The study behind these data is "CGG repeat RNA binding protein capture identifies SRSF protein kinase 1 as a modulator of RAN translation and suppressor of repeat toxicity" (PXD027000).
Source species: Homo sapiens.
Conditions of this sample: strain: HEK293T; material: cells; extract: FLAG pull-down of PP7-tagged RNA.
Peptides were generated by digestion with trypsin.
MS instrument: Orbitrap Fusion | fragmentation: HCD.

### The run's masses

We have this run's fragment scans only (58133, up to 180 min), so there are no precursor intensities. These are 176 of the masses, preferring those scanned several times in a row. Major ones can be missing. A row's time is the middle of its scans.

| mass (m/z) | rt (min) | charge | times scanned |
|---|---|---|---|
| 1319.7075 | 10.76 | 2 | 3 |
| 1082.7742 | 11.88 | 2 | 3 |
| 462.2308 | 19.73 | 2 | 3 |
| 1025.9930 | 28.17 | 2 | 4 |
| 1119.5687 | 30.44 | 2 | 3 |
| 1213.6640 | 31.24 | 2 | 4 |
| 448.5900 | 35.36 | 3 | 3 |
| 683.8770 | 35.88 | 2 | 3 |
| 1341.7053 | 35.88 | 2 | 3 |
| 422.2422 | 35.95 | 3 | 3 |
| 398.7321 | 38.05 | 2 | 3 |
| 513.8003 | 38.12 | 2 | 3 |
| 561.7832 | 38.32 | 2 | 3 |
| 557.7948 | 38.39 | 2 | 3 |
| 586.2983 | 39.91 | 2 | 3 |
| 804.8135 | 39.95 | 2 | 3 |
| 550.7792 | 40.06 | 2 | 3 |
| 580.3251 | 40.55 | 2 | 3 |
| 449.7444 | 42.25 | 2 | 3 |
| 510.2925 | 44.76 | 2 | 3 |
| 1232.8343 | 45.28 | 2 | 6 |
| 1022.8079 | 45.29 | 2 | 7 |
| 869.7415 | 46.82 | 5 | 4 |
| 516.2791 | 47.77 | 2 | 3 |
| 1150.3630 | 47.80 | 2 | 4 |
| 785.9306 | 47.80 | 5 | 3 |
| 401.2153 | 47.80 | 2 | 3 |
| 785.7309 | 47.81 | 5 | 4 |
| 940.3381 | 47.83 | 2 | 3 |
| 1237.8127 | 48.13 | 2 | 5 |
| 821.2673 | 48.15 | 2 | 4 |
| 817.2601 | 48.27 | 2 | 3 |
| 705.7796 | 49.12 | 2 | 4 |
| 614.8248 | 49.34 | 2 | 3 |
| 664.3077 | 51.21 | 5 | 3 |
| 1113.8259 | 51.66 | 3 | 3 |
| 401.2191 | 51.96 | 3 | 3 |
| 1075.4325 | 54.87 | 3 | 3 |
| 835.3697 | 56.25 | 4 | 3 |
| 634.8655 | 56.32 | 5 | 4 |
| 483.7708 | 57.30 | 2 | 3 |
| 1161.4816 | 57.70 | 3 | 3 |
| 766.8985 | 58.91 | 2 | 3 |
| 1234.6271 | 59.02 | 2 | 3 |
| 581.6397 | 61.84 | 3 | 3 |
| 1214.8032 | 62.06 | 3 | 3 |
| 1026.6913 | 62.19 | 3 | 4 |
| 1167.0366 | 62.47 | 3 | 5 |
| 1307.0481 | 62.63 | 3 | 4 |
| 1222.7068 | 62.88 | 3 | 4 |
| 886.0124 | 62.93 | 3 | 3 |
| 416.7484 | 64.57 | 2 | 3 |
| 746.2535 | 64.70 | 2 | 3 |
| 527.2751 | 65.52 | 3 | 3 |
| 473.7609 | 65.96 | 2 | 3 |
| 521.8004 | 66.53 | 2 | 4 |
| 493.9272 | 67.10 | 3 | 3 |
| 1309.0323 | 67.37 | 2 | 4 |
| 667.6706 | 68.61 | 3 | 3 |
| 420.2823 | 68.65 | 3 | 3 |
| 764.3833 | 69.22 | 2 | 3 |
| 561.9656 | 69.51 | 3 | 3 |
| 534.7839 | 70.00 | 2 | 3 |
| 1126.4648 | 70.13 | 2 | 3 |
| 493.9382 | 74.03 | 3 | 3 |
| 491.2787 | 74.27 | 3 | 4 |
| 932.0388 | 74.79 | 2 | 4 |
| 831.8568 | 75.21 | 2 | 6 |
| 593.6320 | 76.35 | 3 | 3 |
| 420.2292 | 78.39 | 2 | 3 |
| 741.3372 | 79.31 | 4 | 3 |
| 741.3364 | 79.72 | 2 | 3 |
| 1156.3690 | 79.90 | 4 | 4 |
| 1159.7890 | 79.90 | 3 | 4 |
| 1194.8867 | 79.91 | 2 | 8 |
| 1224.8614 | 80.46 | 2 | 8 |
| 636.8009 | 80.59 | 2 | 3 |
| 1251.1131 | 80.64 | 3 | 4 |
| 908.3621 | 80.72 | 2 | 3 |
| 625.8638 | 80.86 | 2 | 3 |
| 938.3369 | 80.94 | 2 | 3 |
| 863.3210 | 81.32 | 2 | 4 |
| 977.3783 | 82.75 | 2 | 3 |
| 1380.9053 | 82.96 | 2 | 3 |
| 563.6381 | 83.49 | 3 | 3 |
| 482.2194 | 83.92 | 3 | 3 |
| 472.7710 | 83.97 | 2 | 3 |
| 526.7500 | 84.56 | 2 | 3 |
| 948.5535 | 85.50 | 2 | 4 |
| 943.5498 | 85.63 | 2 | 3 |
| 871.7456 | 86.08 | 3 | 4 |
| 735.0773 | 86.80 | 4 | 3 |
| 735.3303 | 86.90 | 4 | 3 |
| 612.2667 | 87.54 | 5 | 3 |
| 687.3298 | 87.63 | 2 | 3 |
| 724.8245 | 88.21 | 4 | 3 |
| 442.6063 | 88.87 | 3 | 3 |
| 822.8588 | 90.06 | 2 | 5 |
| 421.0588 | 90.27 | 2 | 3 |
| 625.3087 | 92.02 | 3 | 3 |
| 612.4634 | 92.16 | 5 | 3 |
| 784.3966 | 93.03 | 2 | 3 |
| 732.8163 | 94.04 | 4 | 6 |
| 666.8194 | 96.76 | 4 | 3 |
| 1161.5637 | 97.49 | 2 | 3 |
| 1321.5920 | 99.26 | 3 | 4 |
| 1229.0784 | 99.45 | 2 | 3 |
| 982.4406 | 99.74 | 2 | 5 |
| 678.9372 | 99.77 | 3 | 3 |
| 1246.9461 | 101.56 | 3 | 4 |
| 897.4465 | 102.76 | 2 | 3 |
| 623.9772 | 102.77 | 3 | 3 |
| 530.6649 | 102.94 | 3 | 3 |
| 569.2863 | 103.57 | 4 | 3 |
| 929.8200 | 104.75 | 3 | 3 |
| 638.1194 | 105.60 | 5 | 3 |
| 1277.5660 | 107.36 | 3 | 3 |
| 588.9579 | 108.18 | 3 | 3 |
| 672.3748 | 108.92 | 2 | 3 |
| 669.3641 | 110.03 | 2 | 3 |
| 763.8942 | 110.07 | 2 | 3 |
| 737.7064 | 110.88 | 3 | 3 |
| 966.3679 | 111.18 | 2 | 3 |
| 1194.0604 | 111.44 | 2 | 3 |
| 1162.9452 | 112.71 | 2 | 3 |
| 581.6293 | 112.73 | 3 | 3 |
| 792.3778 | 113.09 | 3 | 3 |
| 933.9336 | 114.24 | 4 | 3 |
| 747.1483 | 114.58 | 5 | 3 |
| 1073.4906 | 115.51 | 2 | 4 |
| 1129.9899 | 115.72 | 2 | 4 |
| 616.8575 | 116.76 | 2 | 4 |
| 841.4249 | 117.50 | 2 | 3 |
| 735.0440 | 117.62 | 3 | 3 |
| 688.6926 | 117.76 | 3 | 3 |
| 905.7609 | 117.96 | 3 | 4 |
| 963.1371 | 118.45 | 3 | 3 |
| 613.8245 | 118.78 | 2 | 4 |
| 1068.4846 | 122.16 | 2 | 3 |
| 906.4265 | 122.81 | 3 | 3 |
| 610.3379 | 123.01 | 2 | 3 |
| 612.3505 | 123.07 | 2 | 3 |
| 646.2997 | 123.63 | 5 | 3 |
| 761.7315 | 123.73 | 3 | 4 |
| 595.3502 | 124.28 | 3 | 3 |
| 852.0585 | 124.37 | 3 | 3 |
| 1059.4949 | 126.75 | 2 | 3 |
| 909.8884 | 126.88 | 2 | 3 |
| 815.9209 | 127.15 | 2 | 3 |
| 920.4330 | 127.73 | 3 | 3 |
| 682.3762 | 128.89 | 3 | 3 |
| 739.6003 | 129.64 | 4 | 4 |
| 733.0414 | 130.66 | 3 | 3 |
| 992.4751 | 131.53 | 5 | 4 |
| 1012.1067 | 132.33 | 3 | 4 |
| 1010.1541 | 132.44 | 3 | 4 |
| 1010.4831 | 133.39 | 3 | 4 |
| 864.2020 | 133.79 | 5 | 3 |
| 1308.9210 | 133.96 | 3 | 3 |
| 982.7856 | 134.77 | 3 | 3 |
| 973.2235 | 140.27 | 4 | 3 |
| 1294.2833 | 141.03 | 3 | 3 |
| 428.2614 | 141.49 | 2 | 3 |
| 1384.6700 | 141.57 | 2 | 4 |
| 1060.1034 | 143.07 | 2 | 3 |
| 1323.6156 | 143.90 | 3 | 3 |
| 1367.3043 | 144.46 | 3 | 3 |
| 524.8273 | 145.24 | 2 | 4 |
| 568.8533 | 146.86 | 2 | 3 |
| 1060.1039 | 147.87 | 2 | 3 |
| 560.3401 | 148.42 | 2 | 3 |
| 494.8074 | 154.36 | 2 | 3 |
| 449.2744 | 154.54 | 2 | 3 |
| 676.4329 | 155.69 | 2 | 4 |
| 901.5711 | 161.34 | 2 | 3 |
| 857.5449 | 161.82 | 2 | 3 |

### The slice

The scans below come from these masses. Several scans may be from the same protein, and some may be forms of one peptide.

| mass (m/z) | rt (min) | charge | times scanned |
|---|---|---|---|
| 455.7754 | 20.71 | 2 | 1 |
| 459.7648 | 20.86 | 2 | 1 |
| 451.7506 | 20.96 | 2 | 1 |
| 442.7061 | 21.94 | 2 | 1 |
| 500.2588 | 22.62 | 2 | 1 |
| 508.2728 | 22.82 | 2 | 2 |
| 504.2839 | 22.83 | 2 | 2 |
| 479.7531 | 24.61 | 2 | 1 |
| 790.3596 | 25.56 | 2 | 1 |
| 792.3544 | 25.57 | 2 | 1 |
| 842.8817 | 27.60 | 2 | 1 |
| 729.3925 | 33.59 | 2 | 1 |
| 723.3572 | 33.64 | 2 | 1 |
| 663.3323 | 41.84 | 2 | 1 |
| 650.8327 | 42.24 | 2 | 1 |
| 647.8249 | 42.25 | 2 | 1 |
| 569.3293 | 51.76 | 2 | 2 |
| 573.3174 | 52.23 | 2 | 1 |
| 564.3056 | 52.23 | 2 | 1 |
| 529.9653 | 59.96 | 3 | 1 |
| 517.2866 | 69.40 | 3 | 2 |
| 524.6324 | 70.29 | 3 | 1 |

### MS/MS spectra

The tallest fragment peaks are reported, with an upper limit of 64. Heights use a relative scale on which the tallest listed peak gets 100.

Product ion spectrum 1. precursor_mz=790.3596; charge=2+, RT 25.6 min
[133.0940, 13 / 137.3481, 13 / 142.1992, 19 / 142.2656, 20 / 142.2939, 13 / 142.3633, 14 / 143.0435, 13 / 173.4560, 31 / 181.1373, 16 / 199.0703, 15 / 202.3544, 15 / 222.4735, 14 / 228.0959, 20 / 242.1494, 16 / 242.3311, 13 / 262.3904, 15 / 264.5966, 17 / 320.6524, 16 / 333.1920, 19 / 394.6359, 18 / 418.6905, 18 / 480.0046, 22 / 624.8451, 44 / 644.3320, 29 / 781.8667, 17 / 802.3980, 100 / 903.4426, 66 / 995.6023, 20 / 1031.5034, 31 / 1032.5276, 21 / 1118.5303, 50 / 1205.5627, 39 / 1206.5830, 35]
Call: TGSESSQTGTSTTSSR[Label:13C(6)], 90%
Ions assigned:
181.1373 y1
228.0959 b3-H2O
644.3320 y6
802.3980 y8
903.4426 y9
1031.5034 y10
1118.5303 y11
1205.5627 y12

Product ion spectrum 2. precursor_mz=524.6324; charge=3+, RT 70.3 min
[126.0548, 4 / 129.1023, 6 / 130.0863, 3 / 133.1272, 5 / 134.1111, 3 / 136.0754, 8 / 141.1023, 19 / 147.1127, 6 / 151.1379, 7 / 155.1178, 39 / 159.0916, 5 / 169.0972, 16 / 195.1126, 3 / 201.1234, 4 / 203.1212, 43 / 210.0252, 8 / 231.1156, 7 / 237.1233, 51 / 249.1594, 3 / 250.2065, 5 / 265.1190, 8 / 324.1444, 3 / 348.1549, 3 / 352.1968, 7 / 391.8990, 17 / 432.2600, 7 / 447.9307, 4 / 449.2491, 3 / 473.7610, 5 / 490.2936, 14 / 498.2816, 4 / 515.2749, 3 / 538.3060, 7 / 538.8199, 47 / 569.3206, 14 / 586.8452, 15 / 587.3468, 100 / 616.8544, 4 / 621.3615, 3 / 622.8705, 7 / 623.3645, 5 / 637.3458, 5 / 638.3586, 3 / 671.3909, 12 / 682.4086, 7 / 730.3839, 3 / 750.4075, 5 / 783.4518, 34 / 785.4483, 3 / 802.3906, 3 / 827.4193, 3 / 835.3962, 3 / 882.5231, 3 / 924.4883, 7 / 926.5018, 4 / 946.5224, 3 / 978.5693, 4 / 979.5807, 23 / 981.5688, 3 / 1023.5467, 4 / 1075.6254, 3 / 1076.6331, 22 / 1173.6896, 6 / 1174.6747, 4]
Call: VMPAPPPK[Label:2H(4)]ENAWVK[Label:2H(4)], 99%
Ions assigned:
133.1272 y1-H2O
134.1111 y1-NH3
141.1023 internal PA-CO
151.1379 y1
159.0916 imm W
169.0972 internal PA
195.1126 internal PP
203.1212 a2
231.1156 b2
250.2065 y2
447.9307 y12³⁺
490.2936 y8²⁺
538.8199 y9²⁺
587.3468 y10²⁺
621.3615 y5
622.8705 y11²⁺
671.3909 y12²⁺
730.3839 internal PK[Label:2H(4)]ENAW
750.4075 y6
882.5231 y7
979.5807 y8
1076.6331 y9
1173.6896 y10

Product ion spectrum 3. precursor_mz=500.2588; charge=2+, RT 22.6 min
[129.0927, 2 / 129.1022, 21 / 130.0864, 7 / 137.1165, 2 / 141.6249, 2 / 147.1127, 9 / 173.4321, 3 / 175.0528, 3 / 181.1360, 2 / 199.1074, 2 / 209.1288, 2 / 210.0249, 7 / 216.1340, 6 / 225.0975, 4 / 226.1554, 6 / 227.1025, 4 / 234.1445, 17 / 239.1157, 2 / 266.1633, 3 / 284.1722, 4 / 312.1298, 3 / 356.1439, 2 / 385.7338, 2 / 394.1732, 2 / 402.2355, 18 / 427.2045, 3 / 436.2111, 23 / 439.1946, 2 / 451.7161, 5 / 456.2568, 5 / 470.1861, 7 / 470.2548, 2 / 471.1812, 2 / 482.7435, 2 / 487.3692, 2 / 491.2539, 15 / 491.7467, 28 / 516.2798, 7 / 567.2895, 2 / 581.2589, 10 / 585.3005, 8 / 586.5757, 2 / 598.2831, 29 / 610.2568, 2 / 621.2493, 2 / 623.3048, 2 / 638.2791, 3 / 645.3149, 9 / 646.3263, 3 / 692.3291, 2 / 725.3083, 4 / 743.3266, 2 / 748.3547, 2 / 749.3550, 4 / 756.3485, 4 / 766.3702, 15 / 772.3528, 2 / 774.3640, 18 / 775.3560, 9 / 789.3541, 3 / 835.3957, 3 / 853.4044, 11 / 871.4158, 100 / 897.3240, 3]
Call: KPEENPASK, 99%
Ions assigned:
129.1022 y1-H2O
130.0864 y1-NH3
147.1127 y1
199.1074 internal PE-CO
209.1288 b2-NH3
216.1340 y2-H2O
226.1554 b2
227.1025 internal PE
234.1445 y2
356.1439 internal PEE
402.2355 y4
427.2045 b8²⁺
436.2111 y8²⁺
470.1861 internal PEEN
491.2539 p-H2O²⁺
491.7467 p-NH3²⁺
516.2798 y5
581.2589 b5-NH3
598.2831 b5
638.2791 internal PEENPA
645.3149 y6
748.3547 b7-H2O
749.3550 b7-NH3
756.3485 y7-H2O
766.3702 b7
774.3640 y7
835.3957 b8-H2O
853.4044 b8
871.4158 y8

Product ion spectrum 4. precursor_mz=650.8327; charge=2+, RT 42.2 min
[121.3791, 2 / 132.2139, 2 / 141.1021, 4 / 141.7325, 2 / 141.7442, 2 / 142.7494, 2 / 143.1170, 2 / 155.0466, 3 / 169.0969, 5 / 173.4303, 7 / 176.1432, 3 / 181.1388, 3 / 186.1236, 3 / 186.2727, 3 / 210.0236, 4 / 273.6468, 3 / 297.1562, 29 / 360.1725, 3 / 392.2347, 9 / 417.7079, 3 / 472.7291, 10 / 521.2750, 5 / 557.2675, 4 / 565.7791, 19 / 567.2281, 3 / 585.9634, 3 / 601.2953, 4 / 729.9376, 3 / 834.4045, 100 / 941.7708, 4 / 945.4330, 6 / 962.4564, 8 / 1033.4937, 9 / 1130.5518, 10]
Call: VAPAQPSEEGPGR[Label:13C(6)], 99%
Ions assigned:
141.1021 internal AP-CO
143.1170 a2
169.0969 internal AP
181.1388 y1
297.1562 internal PAQ
360.1725 y7-H2O²⁺
392.2347 y4
417.7079 y8²⁺
472.7291 y9-H2O²⁺
521.2750 y5
557.2675 y11-NH3²⁺
565.7791 y11²⁺
601.2953 y12²⁺
834.4045 y8
945.4330 y9-NH3
962.4564 y9
1033.4937 y10
1130.5518 y11

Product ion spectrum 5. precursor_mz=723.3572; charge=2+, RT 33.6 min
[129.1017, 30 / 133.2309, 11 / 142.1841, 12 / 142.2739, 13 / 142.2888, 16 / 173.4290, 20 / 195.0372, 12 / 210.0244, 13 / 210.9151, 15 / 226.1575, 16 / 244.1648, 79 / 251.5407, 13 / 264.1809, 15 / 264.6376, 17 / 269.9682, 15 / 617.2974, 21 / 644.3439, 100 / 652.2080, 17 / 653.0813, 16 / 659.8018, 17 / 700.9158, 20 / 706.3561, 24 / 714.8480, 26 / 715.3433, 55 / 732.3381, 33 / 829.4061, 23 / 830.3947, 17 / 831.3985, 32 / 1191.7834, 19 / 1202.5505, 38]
Call: KDENKVDGMNAPK, 90%
Ions assigned:
129.1017 y1-H2O
244.1648 y2
617.2974 y6
714.8480 p-NH3²⁺
732.3381 y7
829.4061 b7
831.3985 y8
1202.5505 b11

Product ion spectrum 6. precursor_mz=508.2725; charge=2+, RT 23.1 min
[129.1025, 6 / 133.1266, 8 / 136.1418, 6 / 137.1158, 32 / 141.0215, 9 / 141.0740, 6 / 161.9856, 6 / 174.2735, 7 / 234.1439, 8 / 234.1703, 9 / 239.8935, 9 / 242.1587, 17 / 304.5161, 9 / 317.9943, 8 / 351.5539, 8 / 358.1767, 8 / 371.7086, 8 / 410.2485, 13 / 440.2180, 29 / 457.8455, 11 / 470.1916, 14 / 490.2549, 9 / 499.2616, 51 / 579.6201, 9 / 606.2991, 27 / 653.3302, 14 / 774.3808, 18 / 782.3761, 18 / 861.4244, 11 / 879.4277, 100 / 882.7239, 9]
Call: K[Label:13C(6)15N(2)]PEENPASK[Label:13C(6)15N(2)], 99%
Ions assigned:
137.1158 y1-H2O
234.1703 b2
242.1587 y2
410.2485 y4
440.2180 y8²⁺
499.2616 p-H2O²⁺
606.2991 b5
653.3302 y6
774.3808 b7
782.3761 y7
861.4244 b8
879.4277 y8

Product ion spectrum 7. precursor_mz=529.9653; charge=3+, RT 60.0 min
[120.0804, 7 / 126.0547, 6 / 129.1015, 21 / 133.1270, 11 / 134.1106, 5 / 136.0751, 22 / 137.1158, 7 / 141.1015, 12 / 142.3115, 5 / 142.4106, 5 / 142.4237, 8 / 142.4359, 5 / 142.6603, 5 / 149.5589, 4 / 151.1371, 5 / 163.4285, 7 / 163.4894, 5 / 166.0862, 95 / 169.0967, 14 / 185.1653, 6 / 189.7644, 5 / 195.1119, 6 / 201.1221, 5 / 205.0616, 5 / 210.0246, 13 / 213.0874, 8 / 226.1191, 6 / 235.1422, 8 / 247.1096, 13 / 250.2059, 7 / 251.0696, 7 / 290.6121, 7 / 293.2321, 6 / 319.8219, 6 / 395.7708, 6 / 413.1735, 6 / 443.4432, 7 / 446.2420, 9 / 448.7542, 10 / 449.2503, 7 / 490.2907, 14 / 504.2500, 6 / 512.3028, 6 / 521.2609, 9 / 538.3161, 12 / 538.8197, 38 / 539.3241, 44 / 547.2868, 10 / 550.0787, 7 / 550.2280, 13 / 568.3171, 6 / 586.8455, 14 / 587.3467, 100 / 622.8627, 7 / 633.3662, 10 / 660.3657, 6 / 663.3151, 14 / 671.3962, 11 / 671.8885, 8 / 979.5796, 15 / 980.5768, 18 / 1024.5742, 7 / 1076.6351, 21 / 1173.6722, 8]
Relative to scan 2, this peptide measures about 16.00 Da heavier. Recurring here: scan 2's y8, y8²⁺, y9, y9²⁺, y10, y10²⁺, y11²⁺ and y12²⁺. Shifted by that mass: that scan's b2 to 247.1096.
Call: VM[Oxidation]PAPPPK[Label:2H(4)]ENAWVK[Label:2H(4)], 99%
Ions assigned:
133.1270 y1-H2O
134.1106 y1-NH3
151.1371 y1
247.1096 b2
250.2059 y2
490.2907 y8²⁺
538.8197 y9²⁺
539.3241 y9²⁺ isotope
587.3467 y10²⁺
622.8627 y11²⁺
671.3962 y12²⁺
979.5796 y8
980.5768 y8 isotope
1076.6351 y9
1173.6722 y10

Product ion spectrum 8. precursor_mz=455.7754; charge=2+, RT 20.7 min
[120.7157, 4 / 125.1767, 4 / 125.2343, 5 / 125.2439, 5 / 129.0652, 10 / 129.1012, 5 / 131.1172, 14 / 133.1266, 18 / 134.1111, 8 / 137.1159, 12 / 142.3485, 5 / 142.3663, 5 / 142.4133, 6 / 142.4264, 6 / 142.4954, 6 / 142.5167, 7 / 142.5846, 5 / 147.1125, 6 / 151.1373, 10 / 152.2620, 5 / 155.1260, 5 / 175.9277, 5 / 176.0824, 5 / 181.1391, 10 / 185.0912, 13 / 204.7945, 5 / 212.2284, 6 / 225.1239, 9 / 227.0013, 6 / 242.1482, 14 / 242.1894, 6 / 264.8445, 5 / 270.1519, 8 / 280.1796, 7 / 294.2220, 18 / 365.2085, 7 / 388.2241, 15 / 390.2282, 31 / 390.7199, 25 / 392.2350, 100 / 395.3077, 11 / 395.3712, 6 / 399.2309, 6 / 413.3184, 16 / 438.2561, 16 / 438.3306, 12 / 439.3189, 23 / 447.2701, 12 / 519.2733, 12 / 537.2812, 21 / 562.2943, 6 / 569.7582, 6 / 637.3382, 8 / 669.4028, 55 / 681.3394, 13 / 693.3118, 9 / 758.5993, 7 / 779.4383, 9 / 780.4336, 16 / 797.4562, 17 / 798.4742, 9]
Call: LQK[Label:2H(4)]EQEK[Label:2H(4)], 99%
Ions assigned:
133.1266 y1-H2O
134.1111 y1-NH3
151.1373 y1
225.1239 b2-NH3
242.1482 b2
280.1796 y2
390.2282 y3-H2O
390.7199 y6-NH3²⁺
399.2309 y6²⁺
447.2701 p-NH3²⁺
519.2733 y4-H2O
537.2812 y4
669.4028 y5
779.4383 y6-H2O
780.4336 y6-NH3
797.4562 y6

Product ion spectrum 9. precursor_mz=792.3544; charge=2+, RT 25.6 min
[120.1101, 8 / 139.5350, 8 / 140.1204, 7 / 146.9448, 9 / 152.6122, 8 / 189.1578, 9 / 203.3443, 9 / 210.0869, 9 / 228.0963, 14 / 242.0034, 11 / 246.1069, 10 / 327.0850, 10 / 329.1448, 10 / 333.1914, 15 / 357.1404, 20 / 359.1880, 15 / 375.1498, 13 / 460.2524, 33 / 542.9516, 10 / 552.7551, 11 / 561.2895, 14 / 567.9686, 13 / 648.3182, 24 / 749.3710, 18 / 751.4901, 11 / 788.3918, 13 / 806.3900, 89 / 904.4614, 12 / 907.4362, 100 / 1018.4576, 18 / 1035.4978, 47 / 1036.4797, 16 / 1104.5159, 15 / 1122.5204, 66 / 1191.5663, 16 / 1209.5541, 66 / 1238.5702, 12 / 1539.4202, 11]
Relative to scan 1, this peptide measures about 3.99 Da heavier. Moved by the same mass: that scan's y6 to 648.3182, y8 to 806.3900, y9 to 907.4362, y10 to 1035.4978, y11 to 1122.5204.
Call: TGSESSQTGTSTTSSR[Label:13C(6)15N(4)], 99%
Ions assigned:
228.0963 b3-H2O
246.1069 b3
357.1404 b4-H2O
359.1880 y3
375.1498 b4
552.7551 y11-H2O²⁺
561.2895 y5
648.3182 y6
749.3710 y7
788.3918 y8-H2O
806.3900 y8
907.4362 y9
1018.4576 y10-NH3
1035.4978 y10
1104.5159 y11-H2O
1122.5204 y11
1191.5663 y12-H2O
1209.5541 y12

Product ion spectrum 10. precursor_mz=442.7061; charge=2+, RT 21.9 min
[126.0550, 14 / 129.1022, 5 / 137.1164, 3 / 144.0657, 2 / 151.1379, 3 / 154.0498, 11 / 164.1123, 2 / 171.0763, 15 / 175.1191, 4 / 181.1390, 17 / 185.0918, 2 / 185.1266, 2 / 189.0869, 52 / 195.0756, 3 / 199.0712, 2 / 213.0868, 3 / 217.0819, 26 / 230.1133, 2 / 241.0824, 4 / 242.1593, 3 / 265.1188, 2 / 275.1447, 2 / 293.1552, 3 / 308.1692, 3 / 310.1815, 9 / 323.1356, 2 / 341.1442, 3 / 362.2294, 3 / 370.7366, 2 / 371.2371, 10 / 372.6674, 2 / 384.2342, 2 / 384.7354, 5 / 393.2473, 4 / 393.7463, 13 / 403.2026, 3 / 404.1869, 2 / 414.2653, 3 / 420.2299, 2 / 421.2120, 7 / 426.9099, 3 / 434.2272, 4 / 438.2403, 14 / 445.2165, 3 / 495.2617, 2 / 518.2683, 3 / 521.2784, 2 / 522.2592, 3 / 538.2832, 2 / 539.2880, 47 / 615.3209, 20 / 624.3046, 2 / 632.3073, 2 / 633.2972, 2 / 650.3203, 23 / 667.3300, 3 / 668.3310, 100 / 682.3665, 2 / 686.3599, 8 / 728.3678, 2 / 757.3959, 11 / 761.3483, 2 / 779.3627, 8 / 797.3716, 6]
Call: SEETQER[Label:13C(6)], 99%
Ions assigned:
164.1123 y1-NH3
181.1390 y1
189.0869 a2
199.0712 b2-H2O
217.0819 b2
230.1133 internal TQ
293.1552 y2-NH3
310.1815 y2
420.2299 y3-H2O
421.2120 y3-NH3
438.2403 y3
521.2784 y4-H2O
522.2592 y4-NH3
539.2880 y4
650.3203 y5-H2O
668.3310 y5
779.3627 y6-H2O
797.3716 y6

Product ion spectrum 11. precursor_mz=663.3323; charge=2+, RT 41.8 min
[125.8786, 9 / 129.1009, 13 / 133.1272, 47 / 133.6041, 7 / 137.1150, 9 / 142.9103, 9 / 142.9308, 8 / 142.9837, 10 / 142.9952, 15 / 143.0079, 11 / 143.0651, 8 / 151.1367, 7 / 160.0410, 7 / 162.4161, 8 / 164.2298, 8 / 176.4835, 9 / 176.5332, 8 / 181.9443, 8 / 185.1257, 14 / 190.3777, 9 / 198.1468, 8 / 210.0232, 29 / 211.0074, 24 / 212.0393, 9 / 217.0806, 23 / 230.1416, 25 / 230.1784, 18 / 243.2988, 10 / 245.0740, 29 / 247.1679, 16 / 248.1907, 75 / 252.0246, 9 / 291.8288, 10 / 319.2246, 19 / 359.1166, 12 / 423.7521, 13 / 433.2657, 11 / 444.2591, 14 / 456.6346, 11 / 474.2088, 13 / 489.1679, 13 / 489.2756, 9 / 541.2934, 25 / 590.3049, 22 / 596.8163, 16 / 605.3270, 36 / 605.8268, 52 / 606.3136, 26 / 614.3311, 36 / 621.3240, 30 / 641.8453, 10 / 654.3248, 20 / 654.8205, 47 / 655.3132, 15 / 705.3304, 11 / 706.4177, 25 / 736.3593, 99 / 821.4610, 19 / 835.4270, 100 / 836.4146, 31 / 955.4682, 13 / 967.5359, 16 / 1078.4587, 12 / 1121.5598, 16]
Call: DENK[Label:2H(4)]VDGMNAPK[Label:2H(4)], 99%
Ions assigned:
133.1272 y1-H2O
151.1367 y1
217.0806 a2
230.1784 y2-H2O
245.0740 b2
247.1679 internal NK[Label:2H(4)]
248.1907 y2
319.2246 y3
359.1166 b3
433.2657 y4
474.2088 b4-NH3
541.2934 y10²⁺
590.3049 b5
596.8163 y11-H2O²⁺
605.8268 y11²⁺
621.3240 y6
654.3248 p-H2O²⁺
654.8205 p-NH3²⁺
705.3304 b6
736.3593 y7
835.4270 y8
967.5359 y9
1078.4587 b10

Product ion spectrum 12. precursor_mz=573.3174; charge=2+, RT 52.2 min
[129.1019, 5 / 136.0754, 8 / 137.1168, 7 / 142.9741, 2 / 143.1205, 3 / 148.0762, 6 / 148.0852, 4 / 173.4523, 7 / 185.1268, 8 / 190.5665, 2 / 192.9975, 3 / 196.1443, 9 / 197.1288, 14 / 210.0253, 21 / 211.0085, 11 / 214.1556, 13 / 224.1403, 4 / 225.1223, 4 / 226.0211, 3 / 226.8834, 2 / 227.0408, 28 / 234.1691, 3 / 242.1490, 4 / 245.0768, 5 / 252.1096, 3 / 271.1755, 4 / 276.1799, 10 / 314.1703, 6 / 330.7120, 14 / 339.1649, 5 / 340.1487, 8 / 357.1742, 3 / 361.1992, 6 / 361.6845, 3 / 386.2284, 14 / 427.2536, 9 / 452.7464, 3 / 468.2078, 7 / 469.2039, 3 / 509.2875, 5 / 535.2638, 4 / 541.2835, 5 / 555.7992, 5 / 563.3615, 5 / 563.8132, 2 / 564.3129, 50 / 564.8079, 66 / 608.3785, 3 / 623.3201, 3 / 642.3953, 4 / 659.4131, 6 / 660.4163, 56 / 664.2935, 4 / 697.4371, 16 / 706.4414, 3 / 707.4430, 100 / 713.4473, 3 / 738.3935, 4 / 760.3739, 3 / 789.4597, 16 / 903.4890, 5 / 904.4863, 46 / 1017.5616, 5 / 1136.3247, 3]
Call: QLDEPK[Label:13C(6)15N(2)]LER[Label:13C(6)15N(4)], 99%
Ions assigned:
185.1268 y1
214.1556 a2
224.1403 b2-H2O
225.1223 b2-NH3
234.1691 internal PK[Label:13C(6)15N(2)]
242.1490 b2
245.0768 internal DE
314.1703 y2
330.7120 y5²⁺
339.1649 b3-H2O
340.1487 b3-NH3
357.1742 b3
386.2284 y6-H2O²⁺
427.2536 y3
452.7464 y7²⁺
468.2078 b4-H2O
509.2875 y8²⁺
563.3615 y4
564.3129 p-H2O²⁺
564.8079 p-NH3²⁺
660.4163 y5
789.4597 y6
904.4863 y7
1017.5616 y8

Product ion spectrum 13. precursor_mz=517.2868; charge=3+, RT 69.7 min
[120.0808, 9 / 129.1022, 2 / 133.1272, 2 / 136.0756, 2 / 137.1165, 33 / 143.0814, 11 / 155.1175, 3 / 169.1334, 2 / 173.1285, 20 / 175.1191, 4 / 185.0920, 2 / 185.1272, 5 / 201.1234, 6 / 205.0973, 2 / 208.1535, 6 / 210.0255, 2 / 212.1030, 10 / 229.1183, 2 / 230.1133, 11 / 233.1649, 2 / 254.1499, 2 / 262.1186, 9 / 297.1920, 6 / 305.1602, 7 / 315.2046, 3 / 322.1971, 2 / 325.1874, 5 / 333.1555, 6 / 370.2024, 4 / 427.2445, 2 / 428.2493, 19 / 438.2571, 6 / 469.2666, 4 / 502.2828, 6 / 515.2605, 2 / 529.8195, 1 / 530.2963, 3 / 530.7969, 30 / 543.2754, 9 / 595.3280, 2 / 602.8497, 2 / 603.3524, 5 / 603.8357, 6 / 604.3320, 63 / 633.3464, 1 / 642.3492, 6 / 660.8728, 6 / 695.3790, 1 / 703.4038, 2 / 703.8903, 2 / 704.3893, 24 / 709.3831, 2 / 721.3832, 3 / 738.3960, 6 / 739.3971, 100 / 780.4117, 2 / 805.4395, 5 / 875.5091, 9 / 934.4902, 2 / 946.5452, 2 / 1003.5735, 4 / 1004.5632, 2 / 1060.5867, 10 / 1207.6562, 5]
Call: AASIFGGAK[Label:13C(6)15N(2)]PVDTAAR[Label:13C(6)15N(4)], 99%
Ions assigned:
120.0808 imm F
143.0814 b2
173.1285 internal SI-CO
185.1272 y1
201.1234 internal SI
205.0973 internal FG
208.1535 internal AK[Label:13C(6)15N(2)]
212.1030 b3-H2O
230.1133 b3
262.1186 internal FGG
322.1971 internal GGAK[Label:13C(6)15N(2)]
325.1874 b4-H2O
333.1555 internal FGGA
370.2024 y7²⁺
428.2493 y4
438.2571 y8²⁺
502.2828 y10²⁺
530.7969 y11²⁺
543.2754 y5
595.3280 y12-H2O²⁺
604.3320 y12²⁺
642.3492 y6
660.8728 y13²⁺
695.3790 y14-H2O²⁺
704.3893 y14²⁺
721.3832 y7-H2O
739.3971 y7
875.5091 y8
946.5452 y9
1003.5735 y10
1060.5867 y11
1207.6562 y12

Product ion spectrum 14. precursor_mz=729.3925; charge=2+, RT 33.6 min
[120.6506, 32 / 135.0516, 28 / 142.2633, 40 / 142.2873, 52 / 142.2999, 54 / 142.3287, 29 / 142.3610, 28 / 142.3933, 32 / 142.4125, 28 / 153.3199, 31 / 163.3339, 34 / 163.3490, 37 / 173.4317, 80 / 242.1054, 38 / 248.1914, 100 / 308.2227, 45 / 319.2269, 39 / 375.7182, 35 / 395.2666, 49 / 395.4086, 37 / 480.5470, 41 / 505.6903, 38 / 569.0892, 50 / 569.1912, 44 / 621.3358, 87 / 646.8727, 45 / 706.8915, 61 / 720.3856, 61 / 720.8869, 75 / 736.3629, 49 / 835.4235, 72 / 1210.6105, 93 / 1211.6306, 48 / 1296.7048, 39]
Compared with scan 11, this peptide measures about 132.12 Da heavier. Recurring here: that scan's y2, y3, y6, y7 and y8.
Call: K[Label:2H(4)]DENK[Label:2H(4)]VDGMNAPK[Label:2H(4)], 50%; else something unlisted, 50%
Ions assigned:
248.1914 y2
319.2269 y3
621.3358 y6
720.3856 p-H2O²⁺
720.8869 p-NH3²⁺
736.3629 y7
835.4235 y8
1210.6105 b11

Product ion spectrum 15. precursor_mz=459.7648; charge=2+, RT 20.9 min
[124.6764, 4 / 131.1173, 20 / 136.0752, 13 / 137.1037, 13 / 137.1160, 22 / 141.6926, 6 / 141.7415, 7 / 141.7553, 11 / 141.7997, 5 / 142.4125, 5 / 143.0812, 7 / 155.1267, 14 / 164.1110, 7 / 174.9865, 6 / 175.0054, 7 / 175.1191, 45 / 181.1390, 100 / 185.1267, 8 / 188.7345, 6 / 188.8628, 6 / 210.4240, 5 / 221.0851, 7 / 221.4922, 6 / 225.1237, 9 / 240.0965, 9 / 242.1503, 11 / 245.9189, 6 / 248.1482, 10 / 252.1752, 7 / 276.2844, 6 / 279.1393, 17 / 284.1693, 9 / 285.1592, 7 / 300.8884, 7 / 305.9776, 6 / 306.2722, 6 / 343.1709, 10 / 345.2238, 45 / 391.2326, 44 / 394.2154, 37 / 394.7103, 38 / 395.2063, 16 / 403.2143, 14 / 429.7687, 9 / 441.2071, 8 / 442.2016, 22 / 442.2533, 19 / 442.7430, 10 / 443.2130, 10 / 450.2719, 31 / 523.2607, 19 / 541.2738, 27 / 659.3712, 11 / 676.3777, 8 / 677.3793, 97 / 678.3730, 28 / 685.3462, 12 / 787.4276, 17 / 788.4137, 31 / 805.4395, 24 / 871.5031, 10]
Compared with scan 8, this peptide measures about 7.98 Da heavier. Recurring here: scan 8's b2. Moved by the same mass: that scan's y5 to 677.3793, y6 to 805.4395.
Call: LQK[Label:13C(6)15N(2)]EQEK[Label:13C(6)15N(2)], 99%
Ions assigned:
137.1160 y1-H2O
155.1267 y1
225.1237 b2-NH3
242.1503 b2
284.1693 y2
394.2154 y3-H2O
394.7103 y6-NH3²⁺
395.2063 y3-NH3
523.2607 y4-H2O
541.2738 y4
659.3712 y5-H2O
677.3793 y5
787.4276 y6-H2O
788.4137 y6-NH3
805.4395 y6

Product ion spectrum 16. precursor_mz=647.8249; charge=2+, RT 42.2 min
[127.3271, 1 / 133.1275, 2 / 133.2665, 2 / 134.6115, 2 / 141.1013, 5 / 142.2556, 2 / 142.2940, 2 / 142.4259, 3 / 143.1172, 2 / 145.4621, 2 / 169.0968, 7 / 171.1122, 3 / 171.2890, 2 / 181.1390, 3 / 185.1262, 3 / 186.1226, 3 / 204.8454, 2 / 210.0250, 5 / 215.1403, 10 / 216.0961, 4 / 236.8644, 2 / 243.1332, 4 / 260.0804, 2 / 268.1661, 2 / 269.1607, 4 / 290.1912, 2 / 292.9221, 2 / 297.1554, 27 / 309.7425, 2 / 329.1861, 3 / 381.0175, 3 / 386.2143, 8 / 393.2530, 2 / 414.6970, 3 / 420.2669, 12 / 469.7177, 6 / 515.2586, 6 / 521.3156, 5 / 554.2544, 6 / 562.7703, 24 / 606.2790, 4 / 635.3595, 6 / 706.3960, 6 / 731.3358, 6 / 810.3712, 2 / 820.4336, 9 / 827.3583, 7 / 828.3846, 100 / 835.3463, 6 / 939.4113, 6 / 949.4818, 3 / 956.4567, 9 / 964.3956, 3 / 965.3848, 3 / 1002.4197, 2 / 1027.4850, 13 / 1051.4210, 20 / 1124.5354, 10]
Relative to scan 4, this peptide measures about 6.02 Da lighter. Shifted by that mass, divided by the ion's charge: scan 4's y4 to 386.2143, y5 to 515.2586, y8 to 828.3846, y8²⁺ to 414.6970, y9 to 956.4567.
Call: VAPAQPSEEGPGR, 99%
Ions assigned:
141.1013 internal AP-CO
143.1172 a2
169.0968 internal AP
171.1122 b2
268.1661 b3
297.1554 internal PAQ
386.2143 y4
414.6970 y8²⁺
469.7177 y9-H2O²⁺
515.2586 y5
554.2544 y11-NH3²⁺
562.7703 y11²⁺
731.3358 y7
810.3712 y8-H2O
828.3846 y8
939.4113 y9-NH3
956.4567 y9
1027.4850 y10
1124.5354 y11

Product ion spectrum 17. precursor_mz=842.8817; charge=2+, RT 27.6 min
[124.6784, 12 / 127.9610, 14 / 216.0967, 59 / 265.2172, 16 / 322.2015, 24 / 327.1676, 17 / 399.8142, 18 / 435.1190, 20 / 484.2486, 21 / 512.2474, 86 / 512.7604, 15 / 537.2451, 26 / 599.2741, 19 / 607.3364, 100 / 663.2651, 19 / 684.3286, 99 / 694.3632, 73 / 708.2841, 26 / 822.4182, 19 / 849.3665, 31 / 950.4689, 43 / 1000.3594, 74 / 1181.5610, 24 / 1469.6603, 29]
Call: SQSSDTEQQSPTSGGGK[Label:2H(4)], 90%
Ions assigned:
216.0967 b2
322.2015 y4
607.3364 y7
694.3632 y8
822.4182 y9
950.4689 y10
1469.6603 y15

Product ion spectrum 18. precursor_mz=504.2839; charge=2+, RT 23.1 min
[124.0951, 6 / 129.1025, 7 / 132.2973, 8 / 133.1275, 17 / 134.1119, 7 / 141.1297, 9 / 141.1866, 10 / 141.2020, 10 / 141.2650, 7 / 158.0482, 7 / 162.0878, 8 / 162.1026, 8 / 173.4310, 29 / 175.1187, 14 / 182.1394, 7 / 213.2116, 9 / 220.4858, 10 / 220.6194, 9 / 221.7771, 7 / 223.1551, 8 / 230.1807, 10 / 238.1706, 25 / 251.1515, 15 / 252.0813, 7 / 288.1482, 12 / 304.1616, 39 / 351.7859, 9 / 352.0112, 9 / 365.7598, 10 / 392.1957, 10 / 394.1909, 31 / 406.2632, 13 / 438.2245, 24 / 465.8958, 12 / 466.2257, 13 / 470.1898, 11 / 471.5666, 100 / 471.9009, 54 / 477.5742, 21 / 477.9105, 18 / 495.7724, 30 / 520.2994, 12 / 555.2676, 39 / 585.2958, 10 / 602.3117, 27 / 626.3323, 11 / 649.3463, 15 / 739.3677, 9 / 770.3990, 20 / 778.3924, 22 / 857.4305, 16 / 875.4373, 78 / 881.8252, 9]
Call: K[Label:2H(4)]PEENPASK[Label:2H(4)], 99%
Ions assigned:
133.1275 y1-H2O
134.1119 y1-NH3
230.1807 b2
238.1706 y2
406.2632 y4
438.2245 y8²⁺
470.1898 internal PEEN
495.7724 p-NH3²⁺
520.2994 y5
602.3117 b5
649.3463 y6
770.3990 b7
778.3924 y7
857.4305 b8
875.4373 y8

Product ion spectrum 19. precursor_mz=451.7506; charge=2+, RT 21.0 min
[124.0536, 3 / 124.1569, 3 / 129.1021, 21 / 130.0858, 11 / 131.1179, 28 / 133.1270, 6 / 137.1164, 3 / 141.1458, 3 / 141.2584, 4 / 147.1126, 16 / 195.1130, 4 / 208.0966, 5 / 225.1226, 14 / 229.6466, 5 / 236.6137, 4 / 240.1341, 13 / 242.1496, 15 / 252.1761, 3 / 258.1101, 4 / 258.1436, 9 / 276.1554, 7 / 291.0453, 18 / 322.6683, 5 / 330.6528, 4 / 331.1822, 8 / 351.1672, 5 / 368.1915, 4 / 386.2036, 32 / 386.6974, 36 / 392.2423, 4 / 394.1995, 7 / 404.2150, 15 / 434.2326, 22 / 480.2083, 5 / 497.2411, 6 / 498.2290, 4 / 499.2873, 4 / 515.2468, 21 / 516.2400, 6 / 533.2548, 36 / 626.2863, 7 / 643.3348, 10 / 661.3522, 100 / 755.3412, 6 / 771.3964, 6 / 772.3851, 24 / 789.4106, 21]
Against scan 8, the neutral mass is about 8.05 Da lighter. The peaks in common include that scan's b2. Moved by the same mass: scan 8's y5 to 661.3522, y6 to 789.4106.
Call: LQKEQEK, 99%
Ions assigned:
129.1021 y1-H2O
130.0858 y1-NH3
147.1126 y1
225.1226 b2-NH3
242.1496 b2
258.1101 internal EQ
258.1436 y2-H2O
276.1554 y2
322.6683 y5-NH3²⁺
331.1822 y5²⁺
386.2036 y3-H2O
386.6974 y6-NH3²⁺
404.2150 y3
499.2873 b4
515.2468 y4-H2O
533.2548 y4
643.3348 y5-H2O
661.3522 y5
771.3964 y6-H2O
772.3851 y6-NH3
789.4106 y6

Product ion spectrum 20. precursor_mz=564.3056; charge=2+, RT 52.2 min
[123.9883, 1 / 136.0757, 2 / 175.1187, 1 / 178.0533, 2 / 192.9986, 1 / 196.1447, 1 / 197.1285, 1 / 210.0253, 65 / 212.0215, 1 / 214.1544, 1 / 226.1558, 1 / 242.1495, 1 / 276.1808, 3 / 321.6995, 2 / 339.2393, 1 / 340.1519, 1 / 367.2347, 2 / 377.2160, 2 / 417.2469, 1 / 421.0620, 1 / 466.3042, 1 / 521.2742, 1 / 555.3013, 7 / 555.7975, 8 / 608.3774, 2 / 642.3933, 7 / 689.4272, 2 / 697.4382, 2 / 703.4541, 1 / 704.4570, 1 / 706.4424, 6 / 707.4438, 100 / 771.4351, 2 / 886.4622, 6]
Relative to scan 12, the neutral mass is about 18.02 Da lighter. The peaks in common include scan 12's b2. Shifted by that mass, divided by the ion's charge: scan 12's y5 to 642.3933, y5²⁺ to 321.6995, y6 to 771.4351, y7 to 886.4622.
Call: QLDEPKLER, 99%
Ions assigned:
175.1187 y1
214.1544 a2
242.1495 b2
321.6995 y5²⁺
340.1519 b3-NH3
377.2160 y6-H2O²⁺
417.2469 y3
555.3013 p-H2O²⁺
555.7975 p-NH3²⁺
642.3933 y5
771.4351 y6
886.4622 y7

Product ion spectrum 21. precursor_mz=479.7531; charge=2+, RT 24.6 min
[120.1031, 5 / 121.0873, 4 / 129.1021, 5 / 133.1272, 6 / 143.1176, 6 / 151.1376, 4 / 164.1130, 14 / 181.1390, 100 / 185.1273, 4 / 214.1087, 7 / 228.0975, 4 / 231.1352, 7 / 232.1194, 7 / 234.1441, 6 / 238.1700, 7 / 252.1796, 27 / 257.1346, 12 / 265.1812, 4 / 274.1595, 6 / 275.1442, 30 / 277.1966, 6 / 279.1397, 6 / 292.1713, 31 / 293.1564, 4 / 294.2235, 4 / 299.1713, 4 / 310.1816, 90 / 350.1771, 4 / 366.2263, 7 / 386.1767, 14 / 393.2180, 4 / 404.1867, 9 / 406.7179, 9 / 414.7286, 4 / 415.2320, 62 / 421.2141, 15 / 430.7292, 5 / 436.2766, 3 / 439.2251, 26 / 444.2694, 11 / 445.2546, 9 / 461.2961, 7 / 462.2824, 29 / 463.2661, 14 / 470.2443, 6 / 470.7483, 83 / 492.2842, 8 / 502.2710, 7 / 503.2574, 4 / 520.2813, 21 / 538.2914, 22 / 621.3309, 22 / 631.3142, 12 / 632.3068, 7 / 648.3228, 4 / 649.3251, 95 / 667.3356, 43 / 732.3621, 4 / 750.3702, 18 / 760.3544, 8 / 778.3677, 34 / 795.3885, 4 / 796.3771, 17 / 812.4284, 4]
Call: ER[Label:13C(6)]EVEER[Label:13C(6)], 99%
Ions assigned:
164.1130 y1-NH3
181.1390 y1
274.1595 b2-H2O
275.1442 b2-NH3
292.1713 b2
293.1564 y2-NH3
310.1816 y2
393.2180 a3
404.1867 b3-NH3
406.7179 y6-NH3²⁺
415.2320 y6²⁺
421.2141 b3
439.2251 y3
470.7483 p-H2O²⁺
492.2842 a4
502.2710 b4-H2O
503.2574 b4-NH3
520.2813 b4
538.2914 y4
621.3309 a5
631.3142 b5-H2O
649.3251 b5
667.3356 y5
750.3702 a6
760.3544 b6-H2O
778.3677 b6
812.4284 y6-NH3

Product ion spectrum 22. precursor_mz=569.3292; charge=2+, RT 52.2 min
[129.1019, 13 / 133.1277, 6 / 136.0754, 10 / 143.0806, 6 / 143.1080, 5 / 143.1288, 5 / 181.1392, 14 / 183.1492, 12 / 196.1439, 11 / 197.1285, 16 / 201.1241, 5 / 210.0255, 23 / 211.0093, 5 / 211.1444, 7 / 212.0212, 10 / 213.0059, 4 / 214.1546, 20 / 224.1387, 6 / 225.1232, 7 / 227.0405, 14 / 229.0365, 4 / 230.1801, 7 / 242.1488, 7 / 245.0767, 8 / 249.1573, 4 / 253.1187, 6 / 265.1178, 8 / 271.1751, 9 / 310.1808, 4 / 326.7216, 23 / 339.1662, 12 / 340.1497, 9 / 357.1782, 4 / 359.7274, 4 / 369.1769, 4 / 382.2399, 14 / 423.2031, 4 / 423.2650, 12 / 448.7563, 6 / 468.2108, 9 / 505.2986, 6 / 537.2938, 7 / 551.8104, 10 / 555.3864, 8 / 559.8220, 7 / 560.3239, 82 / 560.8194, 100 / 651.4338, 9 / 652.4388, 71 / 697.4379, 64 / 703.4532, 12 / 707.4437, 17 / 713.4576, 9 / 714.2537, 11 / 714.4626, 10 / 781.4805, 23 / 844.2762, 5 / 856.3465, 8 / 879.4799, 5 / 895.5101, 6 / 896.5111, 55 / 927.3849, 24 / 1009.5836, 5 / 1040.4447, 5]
Relative to scan 20, the neutral mass is about 10.05 Da heavier. Shared peaks include that scan's b2. Moved by the same mass, divided by the ion's charge: scan 20's y5 to 652.4388, y5²⁺ to 326.7216, y6 to 781.4805, y7 to 896.5111.
Call: QLDEPK[Label:2H(4)]LER[Label:13C(6)], 99%
Ions assigned:
181.1392 y1
214.1546 a2
224.1387 b2-H2O
225.1232 b2-NH3
230.1801 internal PK[Label:2H(4)]
242.1488 b2
245.0767 internal DE
310.1808 y2
326.7216 y5²⁺
339.1662 b3-H2O
340.1497 b3-NH3
357.1782 b3
382.2399 y6-H2O²⁺
423.2650 y3
448.7563 y7²⁺
468.2108 b4-H2O
505.2986 y8²⁺
555.3864 y4
560.3239 p-H2O²⁺
560.8194 p-NH3²⁺
652.4388 y5
781.4805 y6
879.4799 y7-NH3
896.5111 y7
1009.5836 y8

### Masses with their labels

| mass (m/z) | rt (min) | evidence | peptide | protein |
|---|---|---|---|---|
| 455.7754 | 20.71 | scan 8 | LQK[Label:2H(4)]EQEK[Label:2H(4)] | EIF4B (or a close relative) |
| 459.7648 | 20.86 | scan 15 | LQK[Label:13C(6)15N(2)]EQEK[Label:13C(6)15N(2)] | EIF4B (or a close relative) |
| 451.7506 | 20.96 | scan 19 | LQKEQEK | EIF4B (or a close relative) |
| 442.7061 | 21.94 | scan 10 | SEETQER[Label:13C(6)] | EIF4B |
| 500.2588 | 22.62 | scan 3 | KPEENPASK | EIF4B |
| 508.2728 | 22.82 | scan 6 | K[Label:13C(6)15N(2)]PEENPASK[Label:13C(6)15N(2)] | EIF4B |
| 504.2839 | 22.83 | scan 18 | K[Label:2H(4)]PEENPASK[Label:2H(4)] | EIF4B |
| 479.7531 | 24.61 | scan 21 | ER[Label:13C(6)]EVEER[Label:13C(6)] | EIF4B |
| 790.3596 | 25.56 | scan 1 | TGSESSQTGTSTTSSR[Label:13C(6)] | EIF4B |
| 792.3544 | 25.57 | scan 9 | TGSESSQTGTSTTSSR[Label:13C(6)15N(4)] | EIF4B |
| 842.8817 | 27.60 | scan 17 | SQSSDTEQQSPTSGGGK[Label:2H(4)] | EIF4B |
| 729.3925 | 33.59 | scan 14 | K[Label:2H(4)]DENK[Label:2H(4)]VDGMNAPK[Label:2H(4)] (uncertain) | EIF4B, if the peptide is right |
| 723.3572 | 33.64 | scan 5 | KDENKVDGMNAPK | EIF4B |
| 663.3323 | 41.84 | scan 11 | DENK[Label:2H(4)]VDGMNAPK[Label:2H(4)] | EIF4B |
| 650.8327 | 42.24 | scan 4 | VAPAQPSEEGPGR[Label:13C(6)] | EIF4B |
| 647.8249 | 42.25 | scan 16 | VAPAQPSEEGPGR | EIF4B |
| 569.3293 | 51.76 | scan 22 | QLDEPK[Label:2H(4)]LER[Label:13C(6)] | EIF4B |
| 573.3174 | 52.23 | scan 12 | QLDEPK[Label:13C(6)15N(2)]LER[Label:13C(6)15N(4)] | EIF4B |
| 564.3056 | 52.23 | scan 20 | QLDEPKLER | EIF4B |
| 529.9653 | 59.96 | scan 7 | VM[Oxidation]PAPPPK[Label:2H(4)]ENAWVK[Label:2H(4)] | EIF4B |
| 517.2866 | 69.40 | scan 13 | AASIFGGAK[Label:13C(6)15N(2)]PVDTAAR[Label:13C(6)15N(4)] | EIF4B |
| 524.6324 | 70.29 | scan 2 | VMPAPPPK[Label:2H(4)]ENAWVK[Label:2H(4)] | EIF4B |

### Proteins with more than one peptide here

- Scans 1, 2, 3, 4, 5, 6, 7, 8, 9, 10, 11, 12, 13, 15, 16, 17, 18, 19, 20, 21 and 22: 12 peptides of Eukaryotic translation initiation factor 4B (EIF4B, P23588). These scans cover residues 357-386, 390-398, 409-415, 420-435, 473-486, 495-537 and 578-586 of its 611 residues. 1 of the peptides could also come from a close relative. Scan 14 may belong here too.